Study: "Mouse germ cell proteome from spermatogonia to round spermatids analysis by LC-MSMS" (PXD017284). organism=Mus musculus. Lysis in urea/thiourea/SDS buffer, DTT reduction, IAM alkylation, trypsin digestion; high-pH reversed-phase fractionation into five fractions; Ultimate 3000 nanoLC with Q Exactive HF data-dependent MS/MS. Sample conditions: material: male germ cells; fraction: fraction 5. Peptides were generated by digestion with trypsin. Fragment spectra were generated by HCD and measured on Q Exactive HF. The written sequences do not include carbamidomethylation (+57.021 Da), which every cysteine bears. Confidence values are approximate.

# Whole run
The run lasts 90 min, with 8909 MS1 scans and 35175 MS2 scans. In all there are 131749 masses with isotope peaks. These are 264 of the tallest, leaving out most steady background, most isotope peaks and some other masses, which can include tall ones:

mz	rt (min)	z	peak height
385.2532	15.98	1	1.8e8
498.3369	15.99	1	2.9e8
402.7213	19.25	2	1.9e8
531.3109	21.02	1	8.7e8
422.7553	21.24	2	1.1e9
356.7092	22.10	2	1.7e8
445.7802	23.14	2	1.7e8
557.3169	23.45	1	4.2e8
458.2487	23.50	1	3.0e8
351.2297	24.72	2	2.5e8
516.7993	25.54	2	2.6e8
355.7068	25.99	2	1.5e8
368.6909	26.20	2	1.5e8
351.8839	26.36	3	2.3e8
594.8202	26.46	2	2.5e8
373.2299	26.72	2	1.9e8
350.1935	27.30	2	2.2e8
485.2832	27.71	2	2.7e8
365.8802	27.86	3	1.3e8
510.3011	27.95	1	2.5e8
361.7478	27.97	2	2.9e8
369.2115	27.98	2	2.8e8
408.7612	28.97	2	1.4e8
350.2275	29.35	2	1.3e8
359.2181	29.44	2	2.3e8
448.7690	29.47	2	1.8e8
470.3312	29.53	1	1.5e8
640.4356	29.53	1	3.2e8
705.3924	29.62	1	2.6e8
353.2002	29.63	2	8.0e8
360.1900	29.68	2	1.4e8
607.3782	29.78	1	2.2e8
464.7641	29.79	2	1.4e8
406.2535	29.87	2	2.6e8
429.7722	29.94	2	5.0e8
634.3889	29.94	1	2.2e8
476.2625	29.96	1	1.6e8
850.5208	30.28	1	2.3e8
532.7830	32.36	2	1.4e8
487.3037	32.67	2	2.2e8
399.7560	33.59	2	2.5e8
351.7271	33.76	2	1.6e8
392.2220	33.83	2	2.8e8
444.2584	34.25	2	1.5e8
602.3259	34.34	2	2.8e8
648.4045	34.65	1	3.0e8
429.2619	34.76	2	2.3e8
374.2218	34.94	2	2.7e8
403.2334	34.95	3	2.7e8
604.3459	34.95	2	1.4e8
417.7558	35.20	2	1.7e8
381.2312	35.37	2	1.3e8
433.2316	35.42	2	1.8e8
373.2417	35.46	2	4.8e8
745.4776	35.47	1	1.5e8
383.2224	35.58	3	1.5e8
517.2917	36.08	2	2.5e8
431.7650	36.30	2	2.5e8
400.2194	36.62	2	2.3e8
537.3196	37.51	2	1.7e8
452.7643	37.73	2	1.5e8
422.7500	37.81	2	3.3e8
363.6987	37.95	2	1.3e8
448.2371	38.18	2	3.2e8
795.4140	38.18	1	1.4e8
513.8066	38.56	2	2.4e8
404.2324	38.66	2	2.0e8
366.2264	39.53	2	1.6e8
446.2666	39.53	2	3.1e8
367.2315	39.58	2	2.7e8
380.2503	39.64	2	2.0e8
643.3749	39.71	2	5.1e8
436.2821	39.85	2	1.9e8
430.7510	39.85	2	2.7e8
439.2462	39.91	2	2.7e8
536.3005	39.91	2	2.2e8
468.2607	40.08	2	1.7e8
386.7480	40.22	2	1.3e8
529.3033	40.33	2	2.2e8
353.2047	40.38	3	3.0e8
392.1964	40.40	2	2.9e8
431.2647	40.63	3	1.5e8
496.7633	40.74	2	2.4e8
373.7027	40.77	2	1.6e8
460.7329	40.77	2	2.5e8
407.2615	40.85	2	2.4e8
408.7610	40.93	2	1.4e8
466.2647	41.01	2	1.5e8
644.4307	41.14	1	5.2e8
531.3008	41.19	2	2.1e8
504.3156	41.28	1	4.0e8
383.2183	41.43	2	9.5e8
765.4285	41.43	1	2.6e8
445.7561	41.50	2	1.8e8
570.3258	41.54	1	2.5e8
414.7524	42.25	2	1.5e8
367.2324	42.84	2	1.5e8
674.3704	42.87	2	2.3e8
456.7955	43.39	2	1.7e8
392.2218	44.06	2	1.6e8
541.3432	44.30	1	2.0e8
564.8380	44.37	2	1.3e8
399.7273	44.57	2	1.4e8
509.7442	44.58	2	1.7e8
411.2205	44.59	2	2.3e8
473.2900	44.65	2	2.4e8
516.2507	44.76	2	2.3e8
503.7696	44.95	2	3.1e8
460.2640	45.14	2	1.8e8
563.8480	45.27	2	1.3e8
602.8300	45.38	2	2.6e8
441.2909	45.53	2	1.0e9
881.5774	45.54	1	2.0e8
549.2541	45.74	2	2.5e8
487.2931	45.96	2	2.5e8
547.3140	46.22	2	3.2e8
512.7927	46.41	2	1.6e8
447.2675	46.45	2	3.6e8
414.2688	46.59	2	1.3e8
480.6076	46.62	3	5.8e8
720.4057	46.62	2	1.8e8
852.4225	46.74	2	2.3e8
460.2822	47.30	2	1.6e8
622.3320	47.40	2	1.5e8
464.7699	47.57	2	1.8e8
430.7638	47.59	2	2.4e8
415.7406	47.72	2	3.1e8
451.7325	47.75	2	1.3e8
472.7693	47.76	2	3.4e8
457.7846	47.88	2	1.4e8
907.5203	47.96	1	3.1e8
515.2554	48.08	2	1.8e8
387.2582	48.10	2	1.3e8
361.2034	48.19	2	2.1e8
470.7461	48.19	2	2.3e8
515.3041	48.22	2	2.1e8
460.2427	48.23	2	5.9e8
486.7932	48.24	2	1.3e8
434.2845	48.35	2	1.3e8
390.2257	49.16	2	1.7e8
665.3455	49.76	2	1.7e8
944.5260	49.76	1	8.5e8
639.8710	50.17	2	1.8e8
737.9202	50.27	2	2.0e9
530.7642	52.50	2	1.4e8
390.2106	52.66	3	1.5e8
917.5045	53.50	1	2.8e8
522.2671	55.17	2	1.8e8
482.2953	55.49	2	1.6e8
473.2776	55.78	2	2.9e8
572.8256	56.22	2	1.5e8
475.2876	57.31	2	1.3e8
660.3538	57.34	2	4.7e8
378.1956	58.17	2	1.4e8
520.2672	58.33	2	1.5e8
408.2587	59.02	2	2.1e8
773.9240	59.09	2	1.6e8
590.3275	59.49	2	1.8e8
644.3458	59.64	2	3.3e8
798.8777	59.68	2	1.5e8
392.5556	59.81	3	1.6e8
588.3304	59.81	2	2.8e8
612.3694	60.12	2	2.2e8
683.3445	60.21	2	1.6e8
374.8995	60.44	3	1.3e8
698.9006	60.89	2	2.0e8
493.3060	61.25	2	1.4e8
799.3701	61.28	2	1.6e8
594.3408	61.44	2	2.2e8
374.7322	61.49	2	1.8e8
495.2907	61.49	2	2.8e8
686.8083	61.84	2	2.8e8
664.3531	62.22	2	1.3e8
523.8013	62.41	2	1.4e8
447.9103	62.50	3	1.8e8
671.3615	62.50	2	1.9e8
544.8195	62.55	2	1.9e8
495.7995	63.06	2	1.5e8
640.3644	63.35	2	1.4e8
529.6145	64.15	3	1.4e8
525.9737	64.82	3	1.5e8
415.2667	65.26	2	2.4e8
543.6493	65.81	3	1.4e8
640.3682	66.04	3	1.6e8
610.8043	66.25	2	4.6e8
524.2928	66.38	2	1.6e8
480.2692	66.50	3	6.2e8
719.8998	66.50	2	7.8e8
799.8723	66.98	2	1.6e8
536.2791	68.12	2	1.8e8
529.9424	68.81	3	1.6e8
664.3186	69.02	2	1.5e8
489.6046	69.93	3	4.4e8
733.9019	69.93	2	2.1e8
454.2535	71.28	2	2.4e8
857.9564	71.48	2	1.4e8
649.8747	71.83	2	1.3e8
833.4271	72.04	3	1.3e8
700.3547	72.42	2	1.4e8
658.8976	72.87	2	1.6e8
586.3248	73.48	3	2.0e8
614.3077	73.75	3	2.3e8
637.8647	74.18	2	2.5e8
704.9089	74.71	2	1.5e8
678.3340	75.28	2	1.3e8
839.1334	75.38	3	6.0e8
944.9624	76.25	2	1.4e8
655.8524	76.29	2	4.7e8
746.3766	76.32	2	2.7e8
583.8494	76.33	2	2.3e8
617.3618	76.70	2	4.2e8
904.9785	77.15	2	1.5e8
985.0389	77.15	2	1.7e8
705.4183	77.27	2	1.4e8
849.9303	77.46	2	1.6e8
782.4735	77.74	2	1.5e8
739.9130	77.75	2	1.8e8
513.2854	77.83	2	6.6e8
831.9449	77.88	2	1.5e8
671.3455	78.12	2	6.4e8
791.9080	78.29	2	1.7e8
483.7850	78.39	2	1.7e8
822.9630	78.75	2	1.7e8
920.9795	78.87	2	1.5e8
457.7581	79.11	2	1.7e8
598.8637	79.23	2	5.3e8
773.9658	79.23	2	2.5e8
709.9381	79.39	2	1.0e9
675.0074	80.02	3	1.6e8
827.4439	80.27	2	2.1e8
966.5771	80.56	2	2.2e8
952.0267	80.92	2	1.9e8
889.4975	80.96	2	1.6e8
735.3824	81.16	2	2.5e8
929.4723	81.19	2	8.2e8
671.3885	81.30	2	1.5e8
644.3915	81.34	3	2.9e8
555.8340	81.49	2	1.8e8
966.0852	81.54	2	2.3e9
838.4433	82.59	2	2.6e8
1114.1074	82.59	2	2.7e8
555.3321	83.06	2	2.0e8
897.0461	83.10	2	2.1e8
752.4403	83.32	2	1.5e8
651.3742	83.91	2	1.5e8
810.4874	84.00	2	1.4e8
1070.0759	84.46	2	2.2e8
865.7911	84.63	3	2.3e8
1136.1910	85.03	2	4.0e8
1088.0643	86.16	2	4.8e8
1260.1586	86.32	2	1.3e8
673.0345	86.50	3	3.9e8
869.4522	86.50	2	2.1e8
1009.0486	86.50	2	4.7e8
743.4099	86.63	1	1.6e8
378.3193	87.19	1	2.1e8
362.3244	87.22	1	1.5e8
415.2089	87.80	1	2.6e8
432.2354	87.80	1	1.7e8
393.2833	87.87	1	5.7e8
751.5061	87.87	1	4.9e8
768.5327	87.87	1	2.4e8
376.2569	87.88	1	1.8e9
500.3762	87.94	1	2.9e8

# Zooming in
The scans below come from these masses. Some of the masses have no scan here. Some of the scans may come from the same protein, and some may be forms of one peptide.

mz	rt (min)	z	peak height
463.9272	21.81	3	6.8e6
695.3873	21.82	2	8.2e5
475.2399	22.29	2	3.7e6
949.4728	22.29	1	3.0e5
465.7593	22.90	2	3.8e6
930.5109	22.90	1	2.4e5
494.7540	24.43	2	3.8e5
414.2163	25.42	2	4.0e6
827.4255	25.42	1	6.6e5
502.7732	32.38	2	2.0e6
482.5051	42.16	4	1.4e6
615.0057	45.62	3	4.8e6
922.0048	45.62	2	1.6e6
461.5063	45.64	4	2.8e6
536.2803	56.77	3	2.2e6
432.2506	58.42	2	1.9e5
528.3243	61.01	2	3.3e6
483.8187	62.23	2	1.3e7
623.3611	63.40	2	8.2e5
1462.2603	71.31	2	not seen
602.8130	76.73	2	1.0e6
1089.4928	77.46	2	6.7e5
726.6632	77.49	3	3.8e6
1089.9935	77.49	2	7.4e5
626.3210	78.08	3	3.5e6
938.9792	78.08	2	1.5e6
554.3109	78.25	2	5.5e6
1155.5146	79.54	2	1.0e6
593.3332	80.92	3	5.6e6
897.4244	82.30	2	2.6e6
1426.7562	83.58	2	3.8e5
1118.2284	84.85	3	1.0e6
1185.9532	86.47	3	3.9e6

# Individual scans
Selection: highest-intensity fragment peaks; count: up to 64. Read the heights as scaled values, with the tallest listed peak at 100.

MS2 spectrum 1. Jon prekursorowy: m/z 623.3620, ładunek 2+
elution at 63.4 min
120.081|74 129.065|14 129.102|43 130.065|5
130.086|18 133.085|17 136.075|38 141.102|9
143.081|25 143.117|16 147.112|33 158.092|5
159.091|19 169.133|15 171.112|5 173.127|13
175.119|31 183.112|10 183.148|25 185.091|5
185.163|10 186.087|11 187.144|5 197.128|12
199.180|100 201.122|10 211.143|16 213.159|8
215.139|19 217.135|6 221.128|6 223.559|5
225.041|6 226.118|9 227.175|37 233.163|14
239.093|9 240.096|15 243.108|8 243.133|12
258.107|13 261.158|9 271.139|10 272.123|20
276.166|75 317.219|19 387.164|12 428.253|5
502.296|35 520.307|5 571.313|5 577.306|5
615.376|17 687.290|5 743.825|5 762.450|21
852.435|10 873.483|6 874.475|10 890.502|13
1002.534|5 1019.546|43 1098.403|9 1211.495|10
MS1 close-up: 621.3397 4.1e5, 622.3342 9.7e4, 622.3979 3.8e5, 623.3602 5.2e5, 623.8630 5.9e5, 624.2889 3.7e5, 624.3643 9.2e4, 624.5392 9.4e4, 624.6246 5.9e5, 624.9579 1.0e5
Top hit: IIEQFLGQGIK
Assignment confidence: near certain
Annotation:
imm F	120.081
y(1)-H2O	129.102
y(1)-NH3	130.086
y(1)	147.112
a(2)	199.180
b(2)	227.175
internal GQG	243.108
y(3)	317.219
y(4)-NH3	428.253
y(5)	502.296
y(6)	615.376
y(7)	762.450
y(8)-NH3	873.483
y(8)	890.502
y(9)-NH3	1002.534
y(9)	1019.546

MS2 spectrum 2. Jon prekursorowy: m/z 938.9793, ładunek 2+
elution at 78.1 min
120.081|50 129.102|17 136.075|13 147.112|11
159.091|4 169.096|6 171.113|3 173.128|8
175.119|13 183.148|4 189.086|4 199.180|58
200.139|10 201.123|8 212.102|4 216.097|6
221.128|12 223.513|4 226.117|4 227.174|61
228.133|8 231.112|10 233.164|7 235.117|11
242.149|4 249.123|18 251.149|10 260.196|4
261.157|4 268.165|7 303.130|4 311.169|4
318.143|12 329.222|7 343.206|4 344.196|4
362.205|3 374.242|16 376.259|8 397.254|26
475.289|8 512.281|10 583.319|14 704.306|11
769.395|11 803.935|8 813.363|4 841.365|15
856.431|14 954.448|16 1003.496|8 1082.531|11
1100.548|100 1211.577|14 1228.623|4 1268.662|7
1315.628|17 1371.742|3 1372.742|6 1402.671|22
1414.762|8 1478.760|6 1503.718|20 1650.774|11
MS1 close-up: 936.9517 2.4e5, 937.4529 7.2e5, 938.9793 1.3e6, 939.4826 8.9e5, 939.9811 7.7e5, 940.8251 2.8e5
Top hit: LLFTSSQPFSWADHLK
Assignment confidence: near certain
Annotation:
imm F	120.081
y(1)-H2O	129.102
y(1)	147.112
imm W	159.091
internal TS	189.086
a(2)	199.180
internal SQ	216.097
internal FT-CO	221.128
internal QP	226.117
b(2)	227.174
internal FT-H2O	231.112
internal LF-CO	233.164
internal FT	249.123
internal HL	251.149
y(2)	260.196
internal LF	261.157
internal SSQ	303.130
internal LFT-H2O	344.196
internal LFT	362.205
b(3)	374.242
y(3)	397.254
b(4)	475.289
y(4)	512.281
y(5)	583.319
y(6)	769.395
y(7)	856.431
y(8)	1003.496
y(9)-H2O	1082.531
y(9)	1100.548
y(10)-NH3	1211.577
y(11)	1315.628
y(12)	1402.671
y(13)	1503.718
y(14)	1650.774

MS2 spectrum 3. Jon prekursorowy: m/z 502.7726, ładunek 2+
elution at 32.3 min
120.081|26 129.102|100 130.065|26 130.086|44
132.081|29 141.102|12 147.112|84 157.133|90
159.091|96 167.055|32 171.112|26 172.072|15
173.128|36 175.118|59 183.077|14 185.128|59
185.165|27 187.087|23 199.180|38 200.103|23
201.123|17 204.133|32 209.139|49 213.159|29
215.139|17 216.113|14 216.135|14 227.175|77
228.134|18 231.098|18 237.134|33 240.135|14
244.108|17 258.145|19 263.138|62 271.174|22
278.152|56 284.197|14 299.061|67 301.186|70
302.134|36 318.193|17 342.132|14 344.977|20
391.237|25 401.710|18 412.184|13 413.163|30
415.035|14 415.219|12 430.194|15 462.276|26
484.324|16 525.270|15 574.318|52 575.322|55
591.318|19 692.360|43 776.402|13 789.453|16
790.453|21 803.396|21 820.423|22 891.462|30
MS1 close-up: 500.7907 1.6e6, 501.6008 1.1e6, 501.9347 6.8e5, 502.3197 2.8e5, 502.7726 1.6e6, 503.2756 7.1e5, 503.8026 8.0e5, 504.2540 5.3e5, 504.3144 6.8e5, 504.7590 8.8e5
Top hit: LAQTEALMK
Assignment confidence: near certain
Annotation:
y(1)-H2O	129.102
y(1)-NH3	130.086
y(1)	147.112
a(2)	157.133
b(2)	185.128
y(2)	278.152
internal TEA	302.134
y(3)	391.237
y(7)-H2O++	401.710
internal TEAL	415.219
internal AQTE	430.194
y(4)	462.276
b(5)-H2O	525.270
y(5)	591.318
y(6)	692.360
y(7)-NH3	803.396
y(7)	820.423
y(8)	891.462

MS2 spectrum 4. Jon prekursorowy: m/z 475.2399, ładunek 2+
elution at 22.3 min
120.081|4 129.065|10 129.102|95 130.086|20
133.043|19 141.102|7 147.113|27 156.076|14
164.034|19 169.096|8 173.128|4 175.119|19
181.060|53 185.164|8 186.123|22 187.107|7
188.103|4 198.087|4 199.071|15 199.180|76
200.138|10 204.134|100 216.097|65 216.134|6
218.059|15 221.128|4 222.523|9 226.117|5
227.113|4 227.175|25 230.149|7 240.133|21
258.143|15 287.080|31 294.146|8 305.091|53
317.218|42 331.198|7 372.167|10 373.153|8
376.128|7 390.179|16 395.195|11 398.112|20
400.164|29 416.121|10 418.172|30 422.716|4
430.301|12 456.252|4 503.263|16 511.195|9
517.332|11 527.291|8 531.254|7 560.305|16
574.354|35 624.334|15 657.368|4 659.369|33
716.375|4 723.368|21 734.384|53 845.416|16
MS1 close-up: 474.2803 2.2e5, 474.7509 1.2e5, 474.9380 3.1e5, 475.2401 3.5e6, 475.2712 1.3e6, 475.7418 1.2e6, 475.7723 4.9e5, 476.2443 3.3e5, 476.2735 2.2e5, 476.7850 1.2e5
Top hit: SQCGSLIGK
Assignment confidence: near certain
Annotation:
y(1)-H2O	129.102
y(1)-NH3	130.086
imm C(cam)	133.043
y(1)	147.113
y(2)-H2O	186.123
y(2)-NH3	187.107
a(2)	188.103
b(2)-H2O	198.087
b(2)-NH3	199.071
y(2)	204.134
b(2)	216.097
internal GSL-H2O	240.133
internal GSL	258.143
internal CGS-H2O	287.080
internal CGS	305.091
y(3)	317.218
b(3)	376.128
b(4)-NH3	416.121
internal CGSL	418.172
y(8)-H2O++	422.716
y(4)	430.301
y(5)	517.332
y(6)	574.354
y(7)-H2O	716.375
y(7)	734.384
y(8)-NH3	845.416

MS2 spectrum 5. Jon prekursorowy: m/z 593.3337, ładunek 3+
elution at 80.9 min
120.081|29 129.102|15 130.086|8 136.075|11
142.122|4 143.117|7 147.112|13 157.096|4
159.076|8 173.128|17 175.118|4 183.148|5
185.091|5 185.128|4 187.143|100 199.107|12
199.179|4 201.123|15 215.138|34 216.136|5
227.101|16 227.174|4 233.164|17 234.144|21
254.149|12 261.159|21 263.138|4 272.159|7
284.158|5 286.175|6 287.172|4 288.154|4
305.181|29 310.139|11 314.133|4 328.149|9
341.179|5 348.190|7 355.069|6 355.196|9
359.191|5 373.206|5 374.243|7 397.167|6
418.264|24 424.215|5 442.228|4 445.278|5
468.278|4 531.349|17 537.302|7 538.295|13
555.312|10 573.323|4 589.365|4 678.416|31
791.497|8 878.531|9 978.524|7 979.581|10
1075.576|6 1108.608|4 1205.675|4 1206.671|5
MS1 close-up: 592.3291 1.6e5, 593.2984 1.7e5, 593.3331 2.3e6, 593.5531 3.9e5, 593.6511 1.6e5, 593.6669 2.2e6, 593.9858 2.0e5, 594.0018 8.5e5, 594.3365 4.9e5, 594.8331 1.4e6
Top hit: TLASLSPETSLFIIASK
Assignment confidence: near certain
Annotation:
imm F	120.081
y(1)-H2O	129.102
y(1)-NH3	130.086
y(1)	147.112
internal SP-CO	157.096
internal AS	159.076
internal SP	185.091
internal LA	185.128
a(2)	187.143
internal PE-CO	199.107
internal II-CO	199.179
y(4)-NH3++	201.123
b(2)	215.138
y(2)-H2O	216.136
internal PE	227.101
internal II	227.174
internal LF-CO	233.164
y(2)	234.144
internal LAS-H2O	254.149
internal LF	261.159
internal LAS	272.159
b(3)	286.175
y(3)-H2O	287.172
y(3)-NH3	288.154
y(3)	305.181
internal PET-H2O	310.139
internal SPE	314.133
internal PET	328.149
internal SLF	348.190
b(4)-H2O	355.196
internal ASLS	359.191
b(4)	373.206
internal LFI	374.243
y(4)	418.264
internal FIIA	445.278
b(5)-H2O	468.278
y(5)	531.349
b(6)-H2O	555.312
b(6)	573.323
y(6)	678.416
y(7)	791.497
y(8)	878.531
y(9)	979.581
y(11)	1205.675
y(11) isotope	1206.671

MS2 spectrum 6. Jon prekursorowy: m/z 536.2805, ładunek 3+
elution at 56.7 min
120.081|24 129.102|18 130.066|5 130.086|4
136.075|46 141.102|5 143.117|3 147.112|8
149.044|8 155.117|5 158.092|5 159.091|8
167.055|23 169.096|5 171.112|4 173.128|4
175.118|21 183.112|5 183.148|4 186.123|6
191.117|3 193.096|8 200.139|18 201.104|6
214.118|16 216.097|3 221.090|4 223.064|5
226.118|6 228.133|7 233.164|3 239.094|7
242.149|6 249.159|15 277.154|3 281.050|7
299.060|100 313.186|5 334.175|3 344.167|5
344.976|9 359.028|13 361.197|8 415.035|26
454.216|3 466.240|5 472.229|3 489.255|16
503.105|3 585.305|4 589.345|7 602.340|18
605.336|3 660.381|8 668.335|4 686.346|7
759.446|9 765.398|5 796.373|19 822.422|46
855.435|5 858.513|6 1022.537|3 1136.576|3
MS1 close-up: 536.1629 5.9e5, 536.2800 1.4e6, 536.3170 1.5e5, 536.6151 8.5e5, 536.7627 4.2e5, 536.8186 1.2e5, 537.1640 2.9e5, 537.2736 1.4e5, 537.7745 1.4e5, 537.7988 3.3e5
Top hit: NLDKNTVGYLQWR
Assignment confidence: near certain
Annotation:
imm Y	136.075
y(1)-NH3	158.092
imm W	159.091
y(1)	175.118
a(2)	200.139
b(2)	228.133
internal GYL	334.175
y(2)-NH3	344.167
y(2)	361.197
y(3)-NH3	472.229
y(3)	489.255
y(4)	602.340
b(6)-H2O	668.335
b(6)	686.346
y(5)	765.398
y(6)	822.422
y(8)	1022.537
y(9)	1136.576
Probable co-eluting peptide: VNVVAPGFIR/2 at m/z 536.32, with b(2) 214.118, b(3) 313.186, y(5) 589.345, y(6) 660.381, y(7) 759.446, y(8) 858.513

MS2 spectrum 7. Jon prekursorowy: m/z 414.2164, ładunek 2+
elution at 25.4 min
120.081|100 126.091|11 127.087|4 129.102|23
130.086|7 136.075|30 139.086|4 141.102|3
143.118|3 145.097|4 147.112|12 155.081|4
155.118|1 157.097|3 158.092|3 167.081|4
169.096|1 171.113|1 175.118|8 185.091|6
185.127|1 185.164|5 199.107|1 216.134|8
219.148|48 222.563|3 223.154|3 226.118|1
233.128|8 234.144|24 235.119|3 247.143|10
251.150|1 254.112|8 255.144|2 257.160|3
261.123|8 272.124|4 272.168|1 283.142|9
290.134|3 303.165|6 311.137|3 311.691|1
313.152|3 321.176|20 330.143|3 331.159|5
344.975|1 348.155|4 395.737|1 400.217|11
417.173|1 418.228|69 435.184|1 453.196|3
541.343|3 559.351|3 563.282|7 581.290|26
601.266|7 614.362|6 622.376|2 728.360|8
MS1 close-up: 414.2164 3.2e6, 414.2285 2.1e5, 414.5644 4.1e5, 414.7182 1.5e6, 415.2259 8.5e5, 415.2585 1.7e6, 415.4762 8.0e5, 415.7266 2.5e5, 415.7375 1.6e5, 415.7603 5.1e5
Top hit: VFYPSSK
Assignment confidence: near certain
Annotation:
imm F	120.081
y(1)-H2O	129.102
y(1)-NH3	130.086
imm Y	136.075
y(1)	147.112
internal PS-CO	157.097
internal PS-H2O	167.081
internal PS	185.091
y(2)-H2O	216.134
a(2)	219.148
internal YP-CO	233.128
y(2)	234.144
b(2)	247.143
internal PSS-H2O	254.112
internal YP	261.123
internal PSS	272.124
internal FY-CO	283.142
y(3)-H2O	303.165
internal FY	311.137
y(3)	321.176
internal YPS-H2O	330.143
internal YPS	348.155
y(4)-H2O	400.217
y(4)	418.228
internal YPSS	435.184
y(5)-H2O	563.282
y(5)	581.290
y(6)	728.360

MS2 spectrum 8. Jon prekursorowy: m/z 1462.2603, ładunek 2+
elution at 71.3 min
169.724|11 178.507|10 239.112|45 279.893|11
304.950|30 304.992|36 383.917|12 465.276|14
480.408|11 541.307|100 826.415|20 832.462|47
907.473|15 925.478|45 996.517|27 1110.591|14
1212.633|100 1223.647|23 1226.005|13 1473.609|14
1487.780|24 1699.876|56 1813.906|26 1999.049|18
Top hit: HTLITEMVALNPDFKPPADYKPPATR as its M+1 isotope
Assignment confidence: very likely
Annotation:
b(2)	239.112
b(4)	465.276
y(5)	541.307
b(7)	826.415
y(7)	832.462
y(16)++	907.473
b(8)	925.478
b(9)	996.517
y(11)	1212.633
b(11)	1223.647
y(13)	1487.780
y(15)	1699.876
y(16)	1813.906

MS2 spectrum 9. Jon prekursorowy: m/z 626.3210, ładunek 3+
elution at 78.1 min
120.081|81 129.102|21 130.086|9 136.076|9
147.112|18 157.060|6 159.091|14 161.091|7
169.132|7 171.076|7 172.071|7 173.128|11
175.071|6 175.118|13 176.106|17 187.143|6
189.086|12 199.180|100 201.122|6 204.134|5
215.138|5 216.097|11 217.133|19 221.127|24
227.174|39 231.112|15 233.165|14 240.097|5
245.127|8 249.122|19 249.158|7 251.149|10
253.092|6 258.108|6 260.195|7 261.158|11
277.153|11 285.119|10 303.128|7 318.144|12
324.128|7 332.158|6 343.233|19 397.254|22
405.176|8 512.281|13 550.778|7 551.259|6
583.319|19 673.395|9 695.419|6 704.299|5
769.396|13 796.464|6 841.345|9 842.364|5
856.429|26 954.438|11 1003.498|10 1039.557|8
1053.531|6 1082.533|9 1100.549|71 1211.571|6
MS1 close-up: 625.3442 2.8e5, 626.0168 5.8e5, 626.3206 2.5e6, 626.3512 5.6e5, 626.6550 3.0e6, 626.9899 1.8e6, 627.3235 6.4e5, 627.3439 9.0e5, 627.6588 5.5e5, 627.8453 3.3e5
Same neutral mass as scan 2, in a different charge state and at about the same time. The peaks in common include that scan's y(2), y(3), y(4), y(5), y(6), y(7), y(8) and y(9).
Top hit: LLFTSSQPFSWADHLK
Assignment confidence: near certain
Annotation:
imm F	120.081
y(1)-H2O	129.102
y(1)-NH3	130.086
y(1)	147.112
internal SS-H2O	157.060
imm W	159.091
internal TS-CO	161.091
internal TS-H2O	171.076
internal SS	175.071
internal TS	189.086
a(2)	199.180
internal SQ	216.097
internal PF-CO	217.133
internal FT-CO	221.127
b(2)	227.174
internal FT-H2O	231.112
internal LF-CO	233.165
internal PF	245.127
internal FT	249.122
internal HL	251.149
internal DH	253.092
y(2)	260.195
internal LF	261.158
internal SSQ-H2O	285.119
internal SSQ	303.128
internal ADH	324.128
internal PFS	332.158
y(3)	397.254
y(4)	512.281
y(9)++	550.778
y(5)	583.319
internal PFSWAD	704.299
y(6)	769.396
y(7)	856.429
y(8)	1003.498
y(9)-H2O	1082.533
y(9)	1100.549
y(10)-NH3	1211.571

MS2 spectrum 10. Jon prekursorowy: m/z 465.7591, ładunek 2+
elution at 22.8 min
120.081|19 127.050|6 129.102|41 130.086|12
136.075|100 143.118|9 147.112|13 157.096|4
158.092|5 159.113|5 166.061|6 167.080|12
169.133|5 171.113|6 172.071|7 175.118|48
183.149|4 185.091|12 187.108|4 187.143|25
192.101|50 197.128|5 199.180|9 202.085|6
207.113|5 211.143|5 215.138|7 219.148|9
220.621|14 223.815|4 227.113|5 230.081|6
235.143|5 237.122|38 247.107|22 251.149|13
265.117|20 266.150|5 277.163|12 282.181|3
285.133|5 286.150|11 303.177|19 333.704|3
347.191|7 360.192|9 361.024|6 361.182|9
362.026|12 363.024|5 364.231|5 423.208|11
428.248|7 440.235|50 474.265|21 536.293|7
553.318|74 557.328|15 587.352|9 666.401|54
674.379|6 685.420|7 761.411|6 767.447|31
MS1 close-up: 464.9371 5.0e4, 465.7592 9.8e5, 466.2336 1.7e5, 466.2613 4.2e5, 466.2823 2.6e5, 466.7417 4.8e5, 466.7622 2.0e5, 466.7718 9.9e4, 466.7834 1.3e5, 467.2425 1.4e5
Top hit: YTILHQR
Assignment confidence: near certain
Annotation:
imm Y	136.075
y(1)-NH3	158.092
y(1)	175.118
internal TI-CO	187.143
internal TI-H2O	197.128
internal TI	215.138
a(2)	237.122
b(2)-H2O	247.107
internal LH	251.149
b(2)	265.117
y(4)++	277.163
y(2)-NH3	286.150
y(2)	303.177
y(5)++	333.704
b(3)-H2O	360.192
internal ILH	364.231
y(3)-NH3	423.208
y(3)	440.235
y(4)-NH3	536.293
y(4)	553.318
y(5)	666.401
y(6)	767.447

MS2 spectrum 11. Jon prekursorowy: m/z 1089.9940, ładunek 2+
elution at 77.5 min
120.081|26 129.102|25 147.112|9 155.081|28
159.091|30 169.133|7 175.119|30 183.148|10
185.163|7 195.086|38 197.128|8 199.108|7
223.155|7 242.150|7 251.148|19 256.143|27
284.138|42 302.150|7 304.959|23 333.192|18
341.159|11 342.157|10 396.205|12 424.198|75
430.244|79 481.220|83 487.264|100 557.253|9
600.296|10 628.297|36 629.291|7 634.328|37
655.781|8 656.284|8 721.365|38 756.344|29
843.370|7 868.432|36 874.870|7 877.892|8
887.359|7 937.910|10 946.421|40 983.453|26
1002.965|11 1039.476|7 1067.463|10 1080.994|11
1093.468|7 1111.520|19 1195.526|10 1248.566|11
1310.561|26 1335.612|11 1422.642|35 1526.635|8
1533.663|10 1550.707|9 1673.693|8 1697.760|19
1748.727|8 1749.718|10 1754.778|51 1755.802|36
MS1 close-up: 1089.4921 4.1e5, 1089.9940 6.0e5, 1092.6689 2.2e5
Top hit: [+43.0058]-MIHGFQSSHQDFSFGPWK
Assignment confidence: toss-up
Annotation:
imm F	120.081
y(1)-H2O	129.102
y(1)	147.112
internal GP	155.081
imm W	159.091
internal HG	195.086
internal IH-CO	223.155
internal IH	251.148
internal PW-CO	256.143
internal PW	284.138
internal FGP	302.150
y(2)	333.192
internal GPW	341.159
internal HGF	342.157
y(3)	430.244
y(4)	487.264
b(5)	629.291
y(5)	634.328
b(11)++	656.284
y(6)	721.365
y(7)	868.432
y(15)++	877.892
y(16)-NH3++	937.910
y(16)++	946.421
y(8)	983.453
y(17)++	1002.965
precursor-H2O++	1080.994
y(9)	1111.520
y(10)	1248.566
y(11)	1335.612
y(12)	1422.642
y(13)-NH3	1533.663
y(13)	1550.707
y(14)	1697.760
b(15)	1749.718
y(15)	1754.778

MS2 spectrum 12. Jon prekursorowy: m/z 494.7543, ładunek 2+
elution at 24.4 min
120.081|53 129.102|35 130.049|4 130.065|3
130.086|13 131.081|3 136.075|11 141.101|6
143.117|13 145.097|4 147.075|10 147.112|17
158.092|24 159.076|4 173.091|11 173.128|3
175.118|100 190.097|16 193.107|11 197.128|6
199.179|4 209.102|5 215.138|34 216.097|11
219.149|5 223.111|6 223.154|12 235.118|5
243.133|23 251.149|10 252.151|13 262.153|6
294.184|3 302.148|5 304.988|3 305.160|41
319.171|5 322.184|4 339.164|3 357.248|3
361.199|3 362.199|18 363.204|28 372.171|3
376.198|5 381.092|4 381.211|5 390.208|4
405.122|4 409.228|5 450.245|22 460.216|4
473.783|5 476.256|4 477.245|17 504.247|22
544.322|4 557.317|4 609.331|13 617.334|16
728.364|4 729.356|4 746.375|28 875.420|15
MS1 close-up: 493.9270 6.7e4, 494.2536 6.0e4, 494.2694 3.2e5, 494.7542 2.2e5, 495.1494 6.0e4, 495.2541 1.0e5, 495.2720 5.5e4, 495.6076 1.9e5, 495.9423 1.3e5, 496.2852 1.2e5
Top hit: LEALDANSR
Assignment confidence: toss-up
Competing matches: EIQDLQSR - long shot
Another sequence also explains some of the peaks.
Annotation for the leading candidate:
y(1)-NH3	158.092
y(1)	175.118
a(2)	215.138
b(2)	243.133
y(2)	262.153
y(3)	376.198
y(7)-H2O	728.364
y(7)-NH3	729.356
y(7)	746.375
y(8)	875.420

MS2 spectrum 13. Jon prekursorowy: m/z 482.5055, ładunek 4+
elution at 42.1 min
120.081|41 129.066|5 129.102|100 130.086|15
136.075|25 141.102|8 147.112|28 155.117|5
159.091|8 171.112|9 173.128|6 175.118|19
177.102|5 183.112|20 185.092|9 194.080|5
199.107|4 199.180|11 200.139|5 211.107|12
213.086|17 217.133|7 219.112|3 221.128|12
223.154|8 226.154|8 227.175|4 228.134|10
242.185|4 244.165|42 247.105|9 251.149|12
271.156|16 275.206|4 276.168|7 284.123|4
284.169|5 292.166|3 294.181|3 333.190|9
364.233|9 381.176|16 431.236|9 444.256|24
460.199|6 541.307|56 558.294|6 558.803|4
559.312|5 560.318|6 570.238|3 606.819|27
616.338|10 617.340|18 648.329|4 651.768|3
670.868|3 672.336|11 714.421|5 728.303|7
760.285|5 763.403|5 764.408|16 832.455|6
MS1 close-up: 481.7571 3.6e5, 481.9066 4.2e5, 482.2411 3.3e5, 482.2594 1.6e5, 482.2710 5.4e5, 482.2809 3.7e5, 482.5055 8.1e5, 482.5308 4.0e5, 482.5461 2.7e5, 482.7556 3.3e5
Top hit: LNPDFKPPADYKPPATR
Assignment confidence: near certain
Annotation:
imm F	120.081
imm Y	136.075
y(1)	175.118
a(2)	200.139
b(2)-NH3	211.107
b(2)	228.134
y(5)++	271.156
y(2)	276.168
internal PAD	284.123
internal PPAD	381.176
y(4)	444.256
y(5)	541.307
y(10)++	558.294
y(11)++	606.819
y(12)++	670.868
internal PPADYK	672.336
y(7)	832.455

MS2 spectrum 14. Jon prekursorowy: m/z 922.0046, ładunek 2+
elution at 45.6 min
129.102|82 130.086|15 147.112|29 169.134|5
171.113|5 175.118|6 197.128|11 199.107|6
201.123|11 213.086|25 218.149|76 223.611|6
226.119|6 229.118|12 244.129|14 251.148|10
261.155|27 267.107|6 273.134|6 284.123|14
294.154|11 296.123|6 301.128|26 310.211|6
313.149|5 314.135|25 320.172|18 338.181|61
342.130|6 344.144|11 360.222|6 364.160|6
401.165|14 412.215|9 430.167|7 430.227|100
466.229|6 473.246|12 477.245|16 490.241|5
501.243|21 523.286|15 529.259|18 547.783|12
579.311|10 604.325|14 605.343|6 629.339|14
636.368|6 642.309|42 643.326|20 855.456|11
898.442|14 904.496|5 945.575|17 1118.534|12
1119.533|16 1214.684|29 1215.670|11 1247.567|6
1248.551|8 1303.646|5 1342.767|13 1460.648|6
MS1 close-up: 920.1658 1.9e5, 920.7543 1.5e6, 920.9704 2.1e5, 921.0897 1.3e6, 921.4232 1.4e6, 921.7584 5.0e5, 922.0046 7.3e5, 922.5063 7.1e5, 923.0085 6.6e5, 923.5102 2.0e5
Top hit: VTHYKPGDPVILYVNK
Assignment confidence: near certain
Annotation:
y(1)-H2O	129.102
y(1)-NH3	130.086
y(1)	147.112
b(2)	201.123
y(2)-NH3	244.129
y(2)	261.155
internal PVI	310.211
b(3)-H2O	320.172
b(3)	338.181
y(3)	360.222
internal PGDPV	466.229
a(4)	473.246
b(4)	501.243
y(4)	523.286
b(10)++	547.783
internal PGDPVI	579.311
b(11)++	604.325
b(5)	629.339
y(5)	636.368
b(8)	898.442
y(8)	945.575
y(11)	1214.684
y(12)	1342.767

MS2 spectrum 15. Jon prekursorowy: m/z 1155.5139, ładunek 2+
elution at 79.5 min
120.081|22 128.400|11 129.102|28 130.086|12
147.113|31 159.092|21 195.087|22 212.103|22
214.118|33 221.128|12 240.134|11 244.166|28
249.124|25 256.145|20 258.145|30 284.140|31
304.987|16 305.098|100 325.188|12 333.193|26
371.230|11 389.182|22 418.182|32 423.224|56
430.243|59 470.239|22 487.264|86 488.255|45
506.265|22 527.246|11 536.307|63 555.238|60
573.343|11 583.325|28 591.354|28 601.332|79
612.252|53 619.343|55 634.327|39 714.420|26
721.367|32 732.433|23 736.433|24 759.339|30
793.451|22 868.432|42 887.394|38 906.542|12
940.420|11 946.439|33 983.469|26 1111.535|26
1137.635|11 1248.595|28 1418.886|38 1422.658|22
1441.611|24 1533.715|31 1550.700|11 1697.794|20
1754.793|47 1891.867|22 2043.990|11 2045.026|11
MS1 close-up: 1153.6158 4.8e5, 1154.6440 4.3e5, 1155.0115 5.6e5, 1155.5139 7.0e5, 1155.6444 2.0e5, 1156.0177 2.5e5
Top hit: no peptide assigned

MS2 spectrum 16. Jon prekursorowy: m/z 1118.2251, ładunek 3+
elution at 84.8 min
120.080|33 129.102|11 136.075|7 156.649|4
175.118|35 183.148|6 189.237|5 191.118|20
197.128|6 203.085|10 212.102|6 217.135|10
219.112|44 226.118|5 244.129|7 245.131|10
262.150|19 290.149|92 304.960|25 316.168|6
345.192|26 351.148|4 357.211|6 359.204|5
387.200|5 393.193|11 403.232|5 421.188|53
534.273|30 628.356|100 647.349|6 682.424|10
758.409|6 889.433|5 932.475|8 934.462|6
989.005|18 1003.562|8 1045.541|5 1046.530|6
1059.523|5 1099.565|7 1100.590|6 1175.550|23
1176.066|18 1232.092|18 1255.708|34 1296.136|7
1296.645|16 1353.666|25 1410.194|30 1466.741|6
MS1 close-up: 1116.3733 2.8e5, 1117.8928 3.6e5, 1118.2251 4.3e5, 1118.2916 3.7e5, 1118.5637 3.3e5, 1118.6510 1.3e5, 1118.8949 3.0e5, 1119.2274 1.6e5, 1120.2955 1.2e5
Top hit: AFAMIIDKLEEDISSSMTN[+0.9840]STAASRPPVTLR
Assignment confidence: very likely
Annotation:
imm F	120.080
y(1)	175.118
a(2)	191.118
internal PV	197.128
internal AM	203.085
internal MI-CO	217.135
b(2)	219.112
internal DK	244.129
internal MI	245.131
b(3)	290.149
internal AMI	316.168
internal IDK	357.211
a(4)	393.193
b(4)	421.188
b(5)	534.273
y(12)++	628.356
b(6)	647.349
y(6)	682.424
y(18)++	932.475
y(19)++	989.005
b(9)	1003.562
y(20)++	1046.530
y(22)++	1175.550
y(23)++	1232.092
y(12)	1255.708
y(24)++	1296.136
y(24)++ isotope	1296.645
y(25)++	1353.666
y(26)++	1410.194
y(27)++	1466.741

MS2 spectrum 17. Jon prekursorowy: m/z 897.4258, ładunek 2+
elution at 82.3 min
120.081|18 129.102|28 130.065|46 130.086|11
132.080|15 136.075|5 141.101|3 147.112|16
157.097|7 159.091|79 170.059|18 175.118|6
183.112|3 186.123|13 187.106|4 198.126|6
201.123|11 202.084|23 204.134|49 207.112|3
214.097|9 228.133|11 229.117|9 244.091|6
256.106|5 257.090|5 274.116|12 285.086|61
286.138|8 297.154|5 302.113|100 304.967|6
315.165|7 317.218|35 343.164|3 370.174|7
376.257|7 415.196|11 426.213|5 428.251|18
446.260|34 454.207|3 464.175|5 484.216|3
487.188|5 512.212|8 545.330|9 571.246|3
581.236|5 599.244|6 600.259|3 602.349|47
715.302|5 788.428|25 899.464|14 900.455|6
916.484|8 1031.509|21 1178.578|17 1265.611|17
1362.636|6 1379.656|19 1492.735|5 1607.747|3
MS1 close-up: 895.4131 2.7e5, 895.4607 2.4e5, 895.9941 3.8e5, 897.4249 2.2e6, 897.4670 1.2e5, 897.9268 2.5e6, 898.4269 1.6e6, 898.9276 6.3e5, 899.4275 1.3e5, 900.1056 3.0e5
Top hit: WDINSFDQWGVELGK
Assignment confidence: near certain
Annotation:
imm F	120.081
y(1)-H2O	129.102
y(1)-NH3	130.086
y(1)	147.112
internal GV	157.097
imm W	159.091
y(2)-H2O	186.123
y(2)-NH3	187.106
internal DI-CO	201.123
y(2)	204.134
internal IN	228.133
internal DI	229.117
internal DQ	244.091
a(2)	274.116
internal GVE	286.138
internal INS-H2O	297.154
b(2)	302.113
internal INS	315.165
y(3)	317.218
b(3)	415.196
y(4)-H2O	428.251
y(4)	446.260
internal NSFD	464.175
b(4)-NH3	512.212
y(5)	545.330
b(5)-NH3	599.244
y(6)	602.349
y(7)	788.428
y(8)-NH3	899.464
y(8)	916.484
y(9)	1031.509
y(10)	1178.578
y(11)	1265.611
y(12)-NH3	1362.636
y(12)	1379.656
y(13)	1492.735

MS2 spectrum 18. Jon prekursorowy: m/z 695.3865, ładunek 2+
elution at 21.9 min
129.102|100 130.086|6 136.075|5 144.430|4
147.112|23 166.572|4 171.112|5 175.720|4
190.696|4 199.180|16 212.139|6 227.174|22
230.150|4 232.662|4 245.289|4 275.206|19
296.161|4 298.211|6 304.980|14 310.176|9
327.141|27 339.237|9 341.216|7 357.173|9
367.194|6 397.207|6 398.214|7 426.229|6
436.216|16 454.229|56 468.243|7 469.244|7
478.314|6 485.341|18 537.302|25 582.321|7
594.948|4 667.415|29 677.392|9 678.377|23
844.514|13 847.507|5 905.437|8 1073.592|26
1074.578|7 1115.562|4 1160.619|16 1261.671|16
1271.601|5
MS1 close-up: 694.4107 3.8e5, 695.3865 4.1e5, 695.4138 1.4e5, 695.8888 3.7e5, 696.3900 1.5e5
Top hit: KTSPEFSQPLKK
Assignment confidence: near certain
Annotation:
y(1)-H2O	129.102
y(1)-NH3	130.086
y(1)	147.112
b(2)-H2O	212.139
b(2)	230.150
y(2)	275.206
internal PLK	339.237
b(4)-NH3	397.207
y(4)	485.341
y(9)++	537.302
y(7)	847.507
b(8)	905.437
y(9)	1073.592
b(10)	1115.562
y(10)	1160.619
y(11)	1261.671

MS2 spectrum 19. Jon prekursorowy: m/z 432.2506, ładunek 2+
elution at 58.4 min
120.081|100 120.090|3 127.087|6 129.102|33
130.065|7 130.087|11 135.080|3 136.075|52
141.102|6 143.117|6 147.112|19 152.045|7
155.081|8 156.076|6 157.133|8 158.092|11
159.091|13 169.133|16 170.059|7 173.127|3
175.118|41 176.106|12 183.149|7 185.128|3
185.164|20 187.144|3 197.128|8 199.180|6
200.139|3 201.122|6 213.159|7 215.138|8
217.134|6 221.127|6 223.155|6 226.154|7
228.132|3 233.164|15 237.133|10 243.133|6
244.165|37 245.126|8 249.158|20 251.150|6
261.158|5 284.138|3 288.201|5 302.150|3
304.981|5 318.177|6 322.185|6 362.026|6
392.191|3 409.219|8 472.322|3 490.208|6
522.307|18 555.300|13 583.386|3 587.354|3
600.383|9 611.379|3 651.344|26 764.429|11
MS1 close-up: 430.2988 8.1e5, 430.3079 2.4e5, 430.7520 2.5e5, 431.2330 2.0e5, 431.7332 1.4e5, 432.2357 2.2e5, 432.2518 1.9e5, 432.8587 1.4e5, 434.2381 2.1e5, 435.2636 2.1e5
Top hit: VLELFSR
Assignment confidence: very likely
Annotation:
imm F	120.081
y(1)-NH3	158.092
y(1)	175.118
a(2)	185.164
b(2)	213.159
y(2)-NH3	245.126
y(3)-NH3	392.191
y(3)	409.219
y(4)	522.307
y(5)	651.344
y(6)	764.429

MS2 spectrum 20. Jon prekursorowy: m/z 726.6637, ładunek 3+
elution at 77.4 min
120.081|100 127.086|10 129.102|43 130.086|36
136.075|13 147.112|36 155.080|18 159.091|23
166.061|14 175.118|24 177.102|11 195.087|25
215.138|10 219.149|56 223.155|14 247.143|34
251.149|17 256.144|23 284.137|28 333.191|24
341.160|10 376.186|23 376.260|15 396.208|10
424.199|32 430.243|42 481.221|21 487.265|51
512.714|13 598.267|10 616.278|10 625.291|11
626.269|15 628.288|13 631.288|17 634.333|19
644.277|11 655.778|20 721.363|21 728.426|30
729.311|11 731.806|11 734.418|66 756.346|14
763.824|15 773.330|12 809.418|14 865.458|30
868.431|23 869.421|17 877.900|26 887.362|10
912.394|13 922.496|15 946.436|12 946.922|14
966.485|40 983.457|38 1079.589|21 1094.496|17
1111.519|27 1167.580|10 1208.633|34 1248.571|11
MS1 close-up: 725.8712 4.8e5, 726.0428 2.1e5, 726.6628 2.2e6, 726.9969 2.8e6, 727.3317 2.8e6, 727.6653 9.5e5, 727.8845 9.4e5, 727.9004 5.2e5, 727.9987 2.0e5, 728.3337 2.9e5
Top hit: [+42.0106]-MIHGFQSSHQDFSFGPWK
Assignment confidence: near certain
Annotation:
imm F	120.081
internal GP-CO	127.086
y(1)-H2O	129.102
y(1)-NH3	130.086
y(1)	147.112
internal GP	155.080
imm W	159.091
internal HG	195.087
internal IH-CO	223.155
internal IH	251.149
internal PW-CO	256.144
internal PW	284.137
y(2)	333.191
internal GPW	341.160
a(3)	396.208
b(3)	424.199
y(3)	430.243
b(4)	481.221
y(4)	487.265
b(10)++	598.267
y(10)-NH3++	616.278
b(5)	628.288
y(16)+++	631.288
y(5)	634.333
b(11)++	655.778
y(6)	721.363
b(12)++	729.311
b(6)	756.346
b(13)-H2O++	763.824
y(7)	868.431
y(15)++	877.900
b(8)-H2O	912.394
y(8)	983.457
y(9)-NH3	1094.496
y(9)	1111.519
y(10)	1248.571

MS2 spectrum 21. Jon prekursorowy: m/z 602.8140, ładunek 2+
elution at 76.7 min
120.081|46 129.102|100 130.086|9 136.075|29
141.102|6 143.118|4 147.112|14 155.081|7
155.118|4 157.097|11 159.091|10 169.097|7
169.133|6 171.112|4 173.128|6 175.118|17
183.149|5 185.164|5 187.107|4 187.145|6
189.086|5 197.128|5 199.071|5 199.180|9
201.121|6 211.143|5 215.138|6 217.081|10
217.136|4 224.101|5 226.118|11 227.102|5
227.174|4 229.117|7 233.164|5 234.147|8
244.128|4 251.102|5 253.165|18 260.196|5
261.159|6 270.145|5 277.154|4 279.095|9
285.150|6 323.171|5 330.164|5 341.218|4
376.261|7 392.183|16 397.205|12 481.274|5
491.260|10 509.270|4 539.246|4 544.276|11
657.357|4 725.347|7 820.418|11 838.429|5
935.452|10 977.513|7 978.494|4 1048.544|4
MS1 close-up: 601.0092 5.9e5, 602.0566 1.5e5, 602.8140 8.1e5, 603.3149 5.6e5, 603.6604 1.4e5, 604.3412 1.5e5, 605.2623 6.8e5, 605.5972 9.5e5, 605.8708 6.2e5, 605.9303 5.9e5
Top hit: GVIDYIFYSK
Assignment confidence: near certain
Annotation:
imm F	120.081
a(2)	129.102
y(1)-NH3	130.086
imm Y	136.075
y(1)	147.112
b(2)	157.097
internal ID-CO	201.121
internal ID	229.117
internal IF-CO	233.164
y(2)	234.147
internal YS	251.102
internal IF	261.159
internal YI	277.154
internal DY	279.095
internal IDY	392.183
y(3)	397.205
internal DYIF	539.246
y(4)	544.276
y(5)	657.357
y(6)	820.418
y(7)	935.452
y(8)	1048.544

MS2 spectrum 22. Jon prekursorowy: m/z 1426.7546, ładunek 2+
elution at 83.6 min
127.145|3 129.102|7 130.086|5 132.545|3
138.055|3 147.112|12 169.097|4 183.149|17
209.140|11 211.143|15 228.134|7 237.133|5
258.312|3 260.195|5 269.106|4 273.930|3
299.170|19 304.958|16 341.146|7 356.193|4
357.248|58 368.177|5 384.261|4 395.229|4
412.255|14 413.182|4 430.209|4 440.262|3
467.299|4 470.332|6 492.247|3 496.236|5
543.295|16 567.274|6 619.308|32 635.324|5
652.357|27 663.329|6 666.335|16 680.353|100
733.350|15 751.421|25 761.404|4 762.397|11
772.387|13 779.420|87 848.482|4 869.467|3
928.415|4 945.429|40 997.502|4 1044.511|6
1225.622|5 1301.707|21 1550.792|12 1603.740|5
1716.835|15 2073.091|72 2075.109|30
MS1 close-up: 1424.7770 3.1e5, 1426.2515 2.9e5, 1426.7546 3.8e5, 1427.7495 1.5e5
Top hit: IANLMHVPPSLFTEPNEISQYLPIK as its M+1 isotope
Assignment confidence: very likely
Annotation:
y(1)-H2O	129.102
y(1)-NH3	130.086
y(1)	147.112
internal LP-CO	183.149
internal HV-CO	209.140
internal LP	211.143
internal NL	228.134
internal HV	237.133
y(2)	260.195
internal MH	269.106
b(3)	299.170
internal EPN	341.146
y(3)	357.248
a(4)	384.261
b(4)-NH3	395.229
b(4)	412.255
internal ANLM	430.209
y(4)	470.332
internal ISQY	492.247
b(5)	543.295
a(6)	652.357
b(6)-NH3	663.329
b(6)	680.353
a(7)	751.421
b(7)-H2O	761.404
b(7)-NH3	762.397
b(7)	779.420
y(7)	848.482
y(11)	1301.707
b(14)	1550.792
y(18)	2073.091

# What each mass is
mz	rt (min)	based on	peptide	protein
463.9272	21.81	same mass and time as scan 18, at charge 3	KTSPEFSQPLKK	Tmx1
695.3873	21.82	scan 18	KTSPEFSQPLKK	Tmx1
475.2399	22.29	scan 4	SQCGSLIGK	Pcbp2 (or a close relative)
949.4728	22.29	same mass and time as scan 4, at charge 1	SQCGSLIGK	Pcbp2 (or a close relative)
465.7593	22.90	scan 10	YTILHQR	Pole2
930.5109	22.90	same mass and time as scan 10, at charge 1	YTILHQR	Pole2
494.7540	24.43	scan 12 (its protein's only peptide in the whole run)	LEALDANSR (uncertain)	Clta, if the peptide is right (rests on one peptide)
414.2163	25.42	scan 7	VFYPSSK	Pole2
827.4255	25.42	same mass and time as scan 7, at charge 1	VFYPSSK	Pole2
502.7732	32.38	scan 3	LAQTEALMK	Gpi
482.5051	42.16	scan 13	LNPDFKPPADYKPPATR	Sf1
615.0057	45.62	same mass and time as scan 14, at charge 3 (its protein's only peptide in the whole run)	VTHYKPGDPVILYVNK	Tm9sf1 (rests on one peptide)
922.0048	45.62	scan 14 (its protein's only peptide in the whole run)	VTHYKPGDPVILYVNK	Tm9sf1 (rests on one peptide)
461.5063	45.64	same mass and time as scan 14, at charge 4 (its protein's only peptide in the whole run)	VTHYKPGDPVILYVNK	Tm9sf1 (rests on one peptide)
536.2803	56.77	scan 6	NLDKNTVGYLQWR	Dnajc11
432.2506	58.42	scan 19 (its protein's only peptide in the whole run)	VLELFSR	Nat8f4 (rests on one peptide)
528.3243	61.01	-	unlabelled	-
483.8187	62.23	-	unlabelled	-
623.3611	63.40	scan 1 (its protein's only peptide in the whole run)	IIEQFLGQGIK	Ptpdc1 (rests on one peptide)
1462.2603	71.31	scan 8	HTLITEMVALNPDFKPPADYKPPATR as its M+1 isotope	Sf1
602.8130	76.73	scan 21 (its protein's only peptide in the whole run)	GVIDYIFYSK	Cnot6l (rests on one peptide)
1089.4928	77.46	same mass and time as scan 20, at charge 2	[+42.0106]-MIHGFQSSHQDFSFGPWK	Tiprl
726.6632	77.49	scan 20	[+42.0106]-MIHGFQSSHQDFSFGPWK	Tiprl
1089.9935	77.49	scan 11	[+43.0058]-MIHGFQSSHQDFSFGPWK (uncertain)	Tiprl, if the peptide is right
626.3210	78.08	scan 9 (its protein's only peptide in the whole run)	LLFTSSQPFSWADHLK	Atp5po (rests on one peptide)
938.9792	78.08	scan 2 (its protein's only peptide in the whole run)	LLFTSSQPFSWADHLK	Atp5po (rests on one peptide)
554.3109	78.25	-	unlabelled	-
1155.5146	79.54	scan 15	unlabelled	-
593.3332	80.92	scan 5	TLASLSPETSLFIIASK	Gpi
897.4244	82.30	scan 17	WDINSFDQWGVELGK	Gpi
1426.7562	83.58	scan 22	IANLMHVPPSLFTEPNEISQYLPIK as its M+1 isotope	Tiprl
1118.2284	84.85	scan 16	AFAMIIDKLEEDISSSMTN[+0.9840]STAASRPPVTLR	Pcbp2
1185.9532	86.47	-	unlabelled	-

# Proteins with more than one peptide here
- Scans 3, 5 and 17: 3 peptides of Glucose-6-phosphate isomerase (Gpi, P06745). These scans cover residues 195-211, 430-438 and 505-519 of its 558 residues.
- Scans 4 and 16: 2 peptides of Poly(rC)-binding protein 2 (Pcbp2, Q61990). These scans cover residues 71-101 and 107-115 of its 362 residues. 1 of the peptides could also come from a close relative.
- Scans 7 and 10: 2 peptides of DNA polymerase epsilon subunit 2 (Pole2, O54956). These scans cover residues 134-140 and 511-517 of its 527 residues.
- Scans 8 and 13: 2 peptides of Splicing factor 1 (Sf1, Q64213). These scans cover residues 110-135 of its 653 residues.
- Scans 20 and 22: 2 peptides of TIP41-like protein (Tiprl, Q8BH58). These scans cover residues 2-19 and 221-245 of its 271 residues. Scan 11 may belong here too.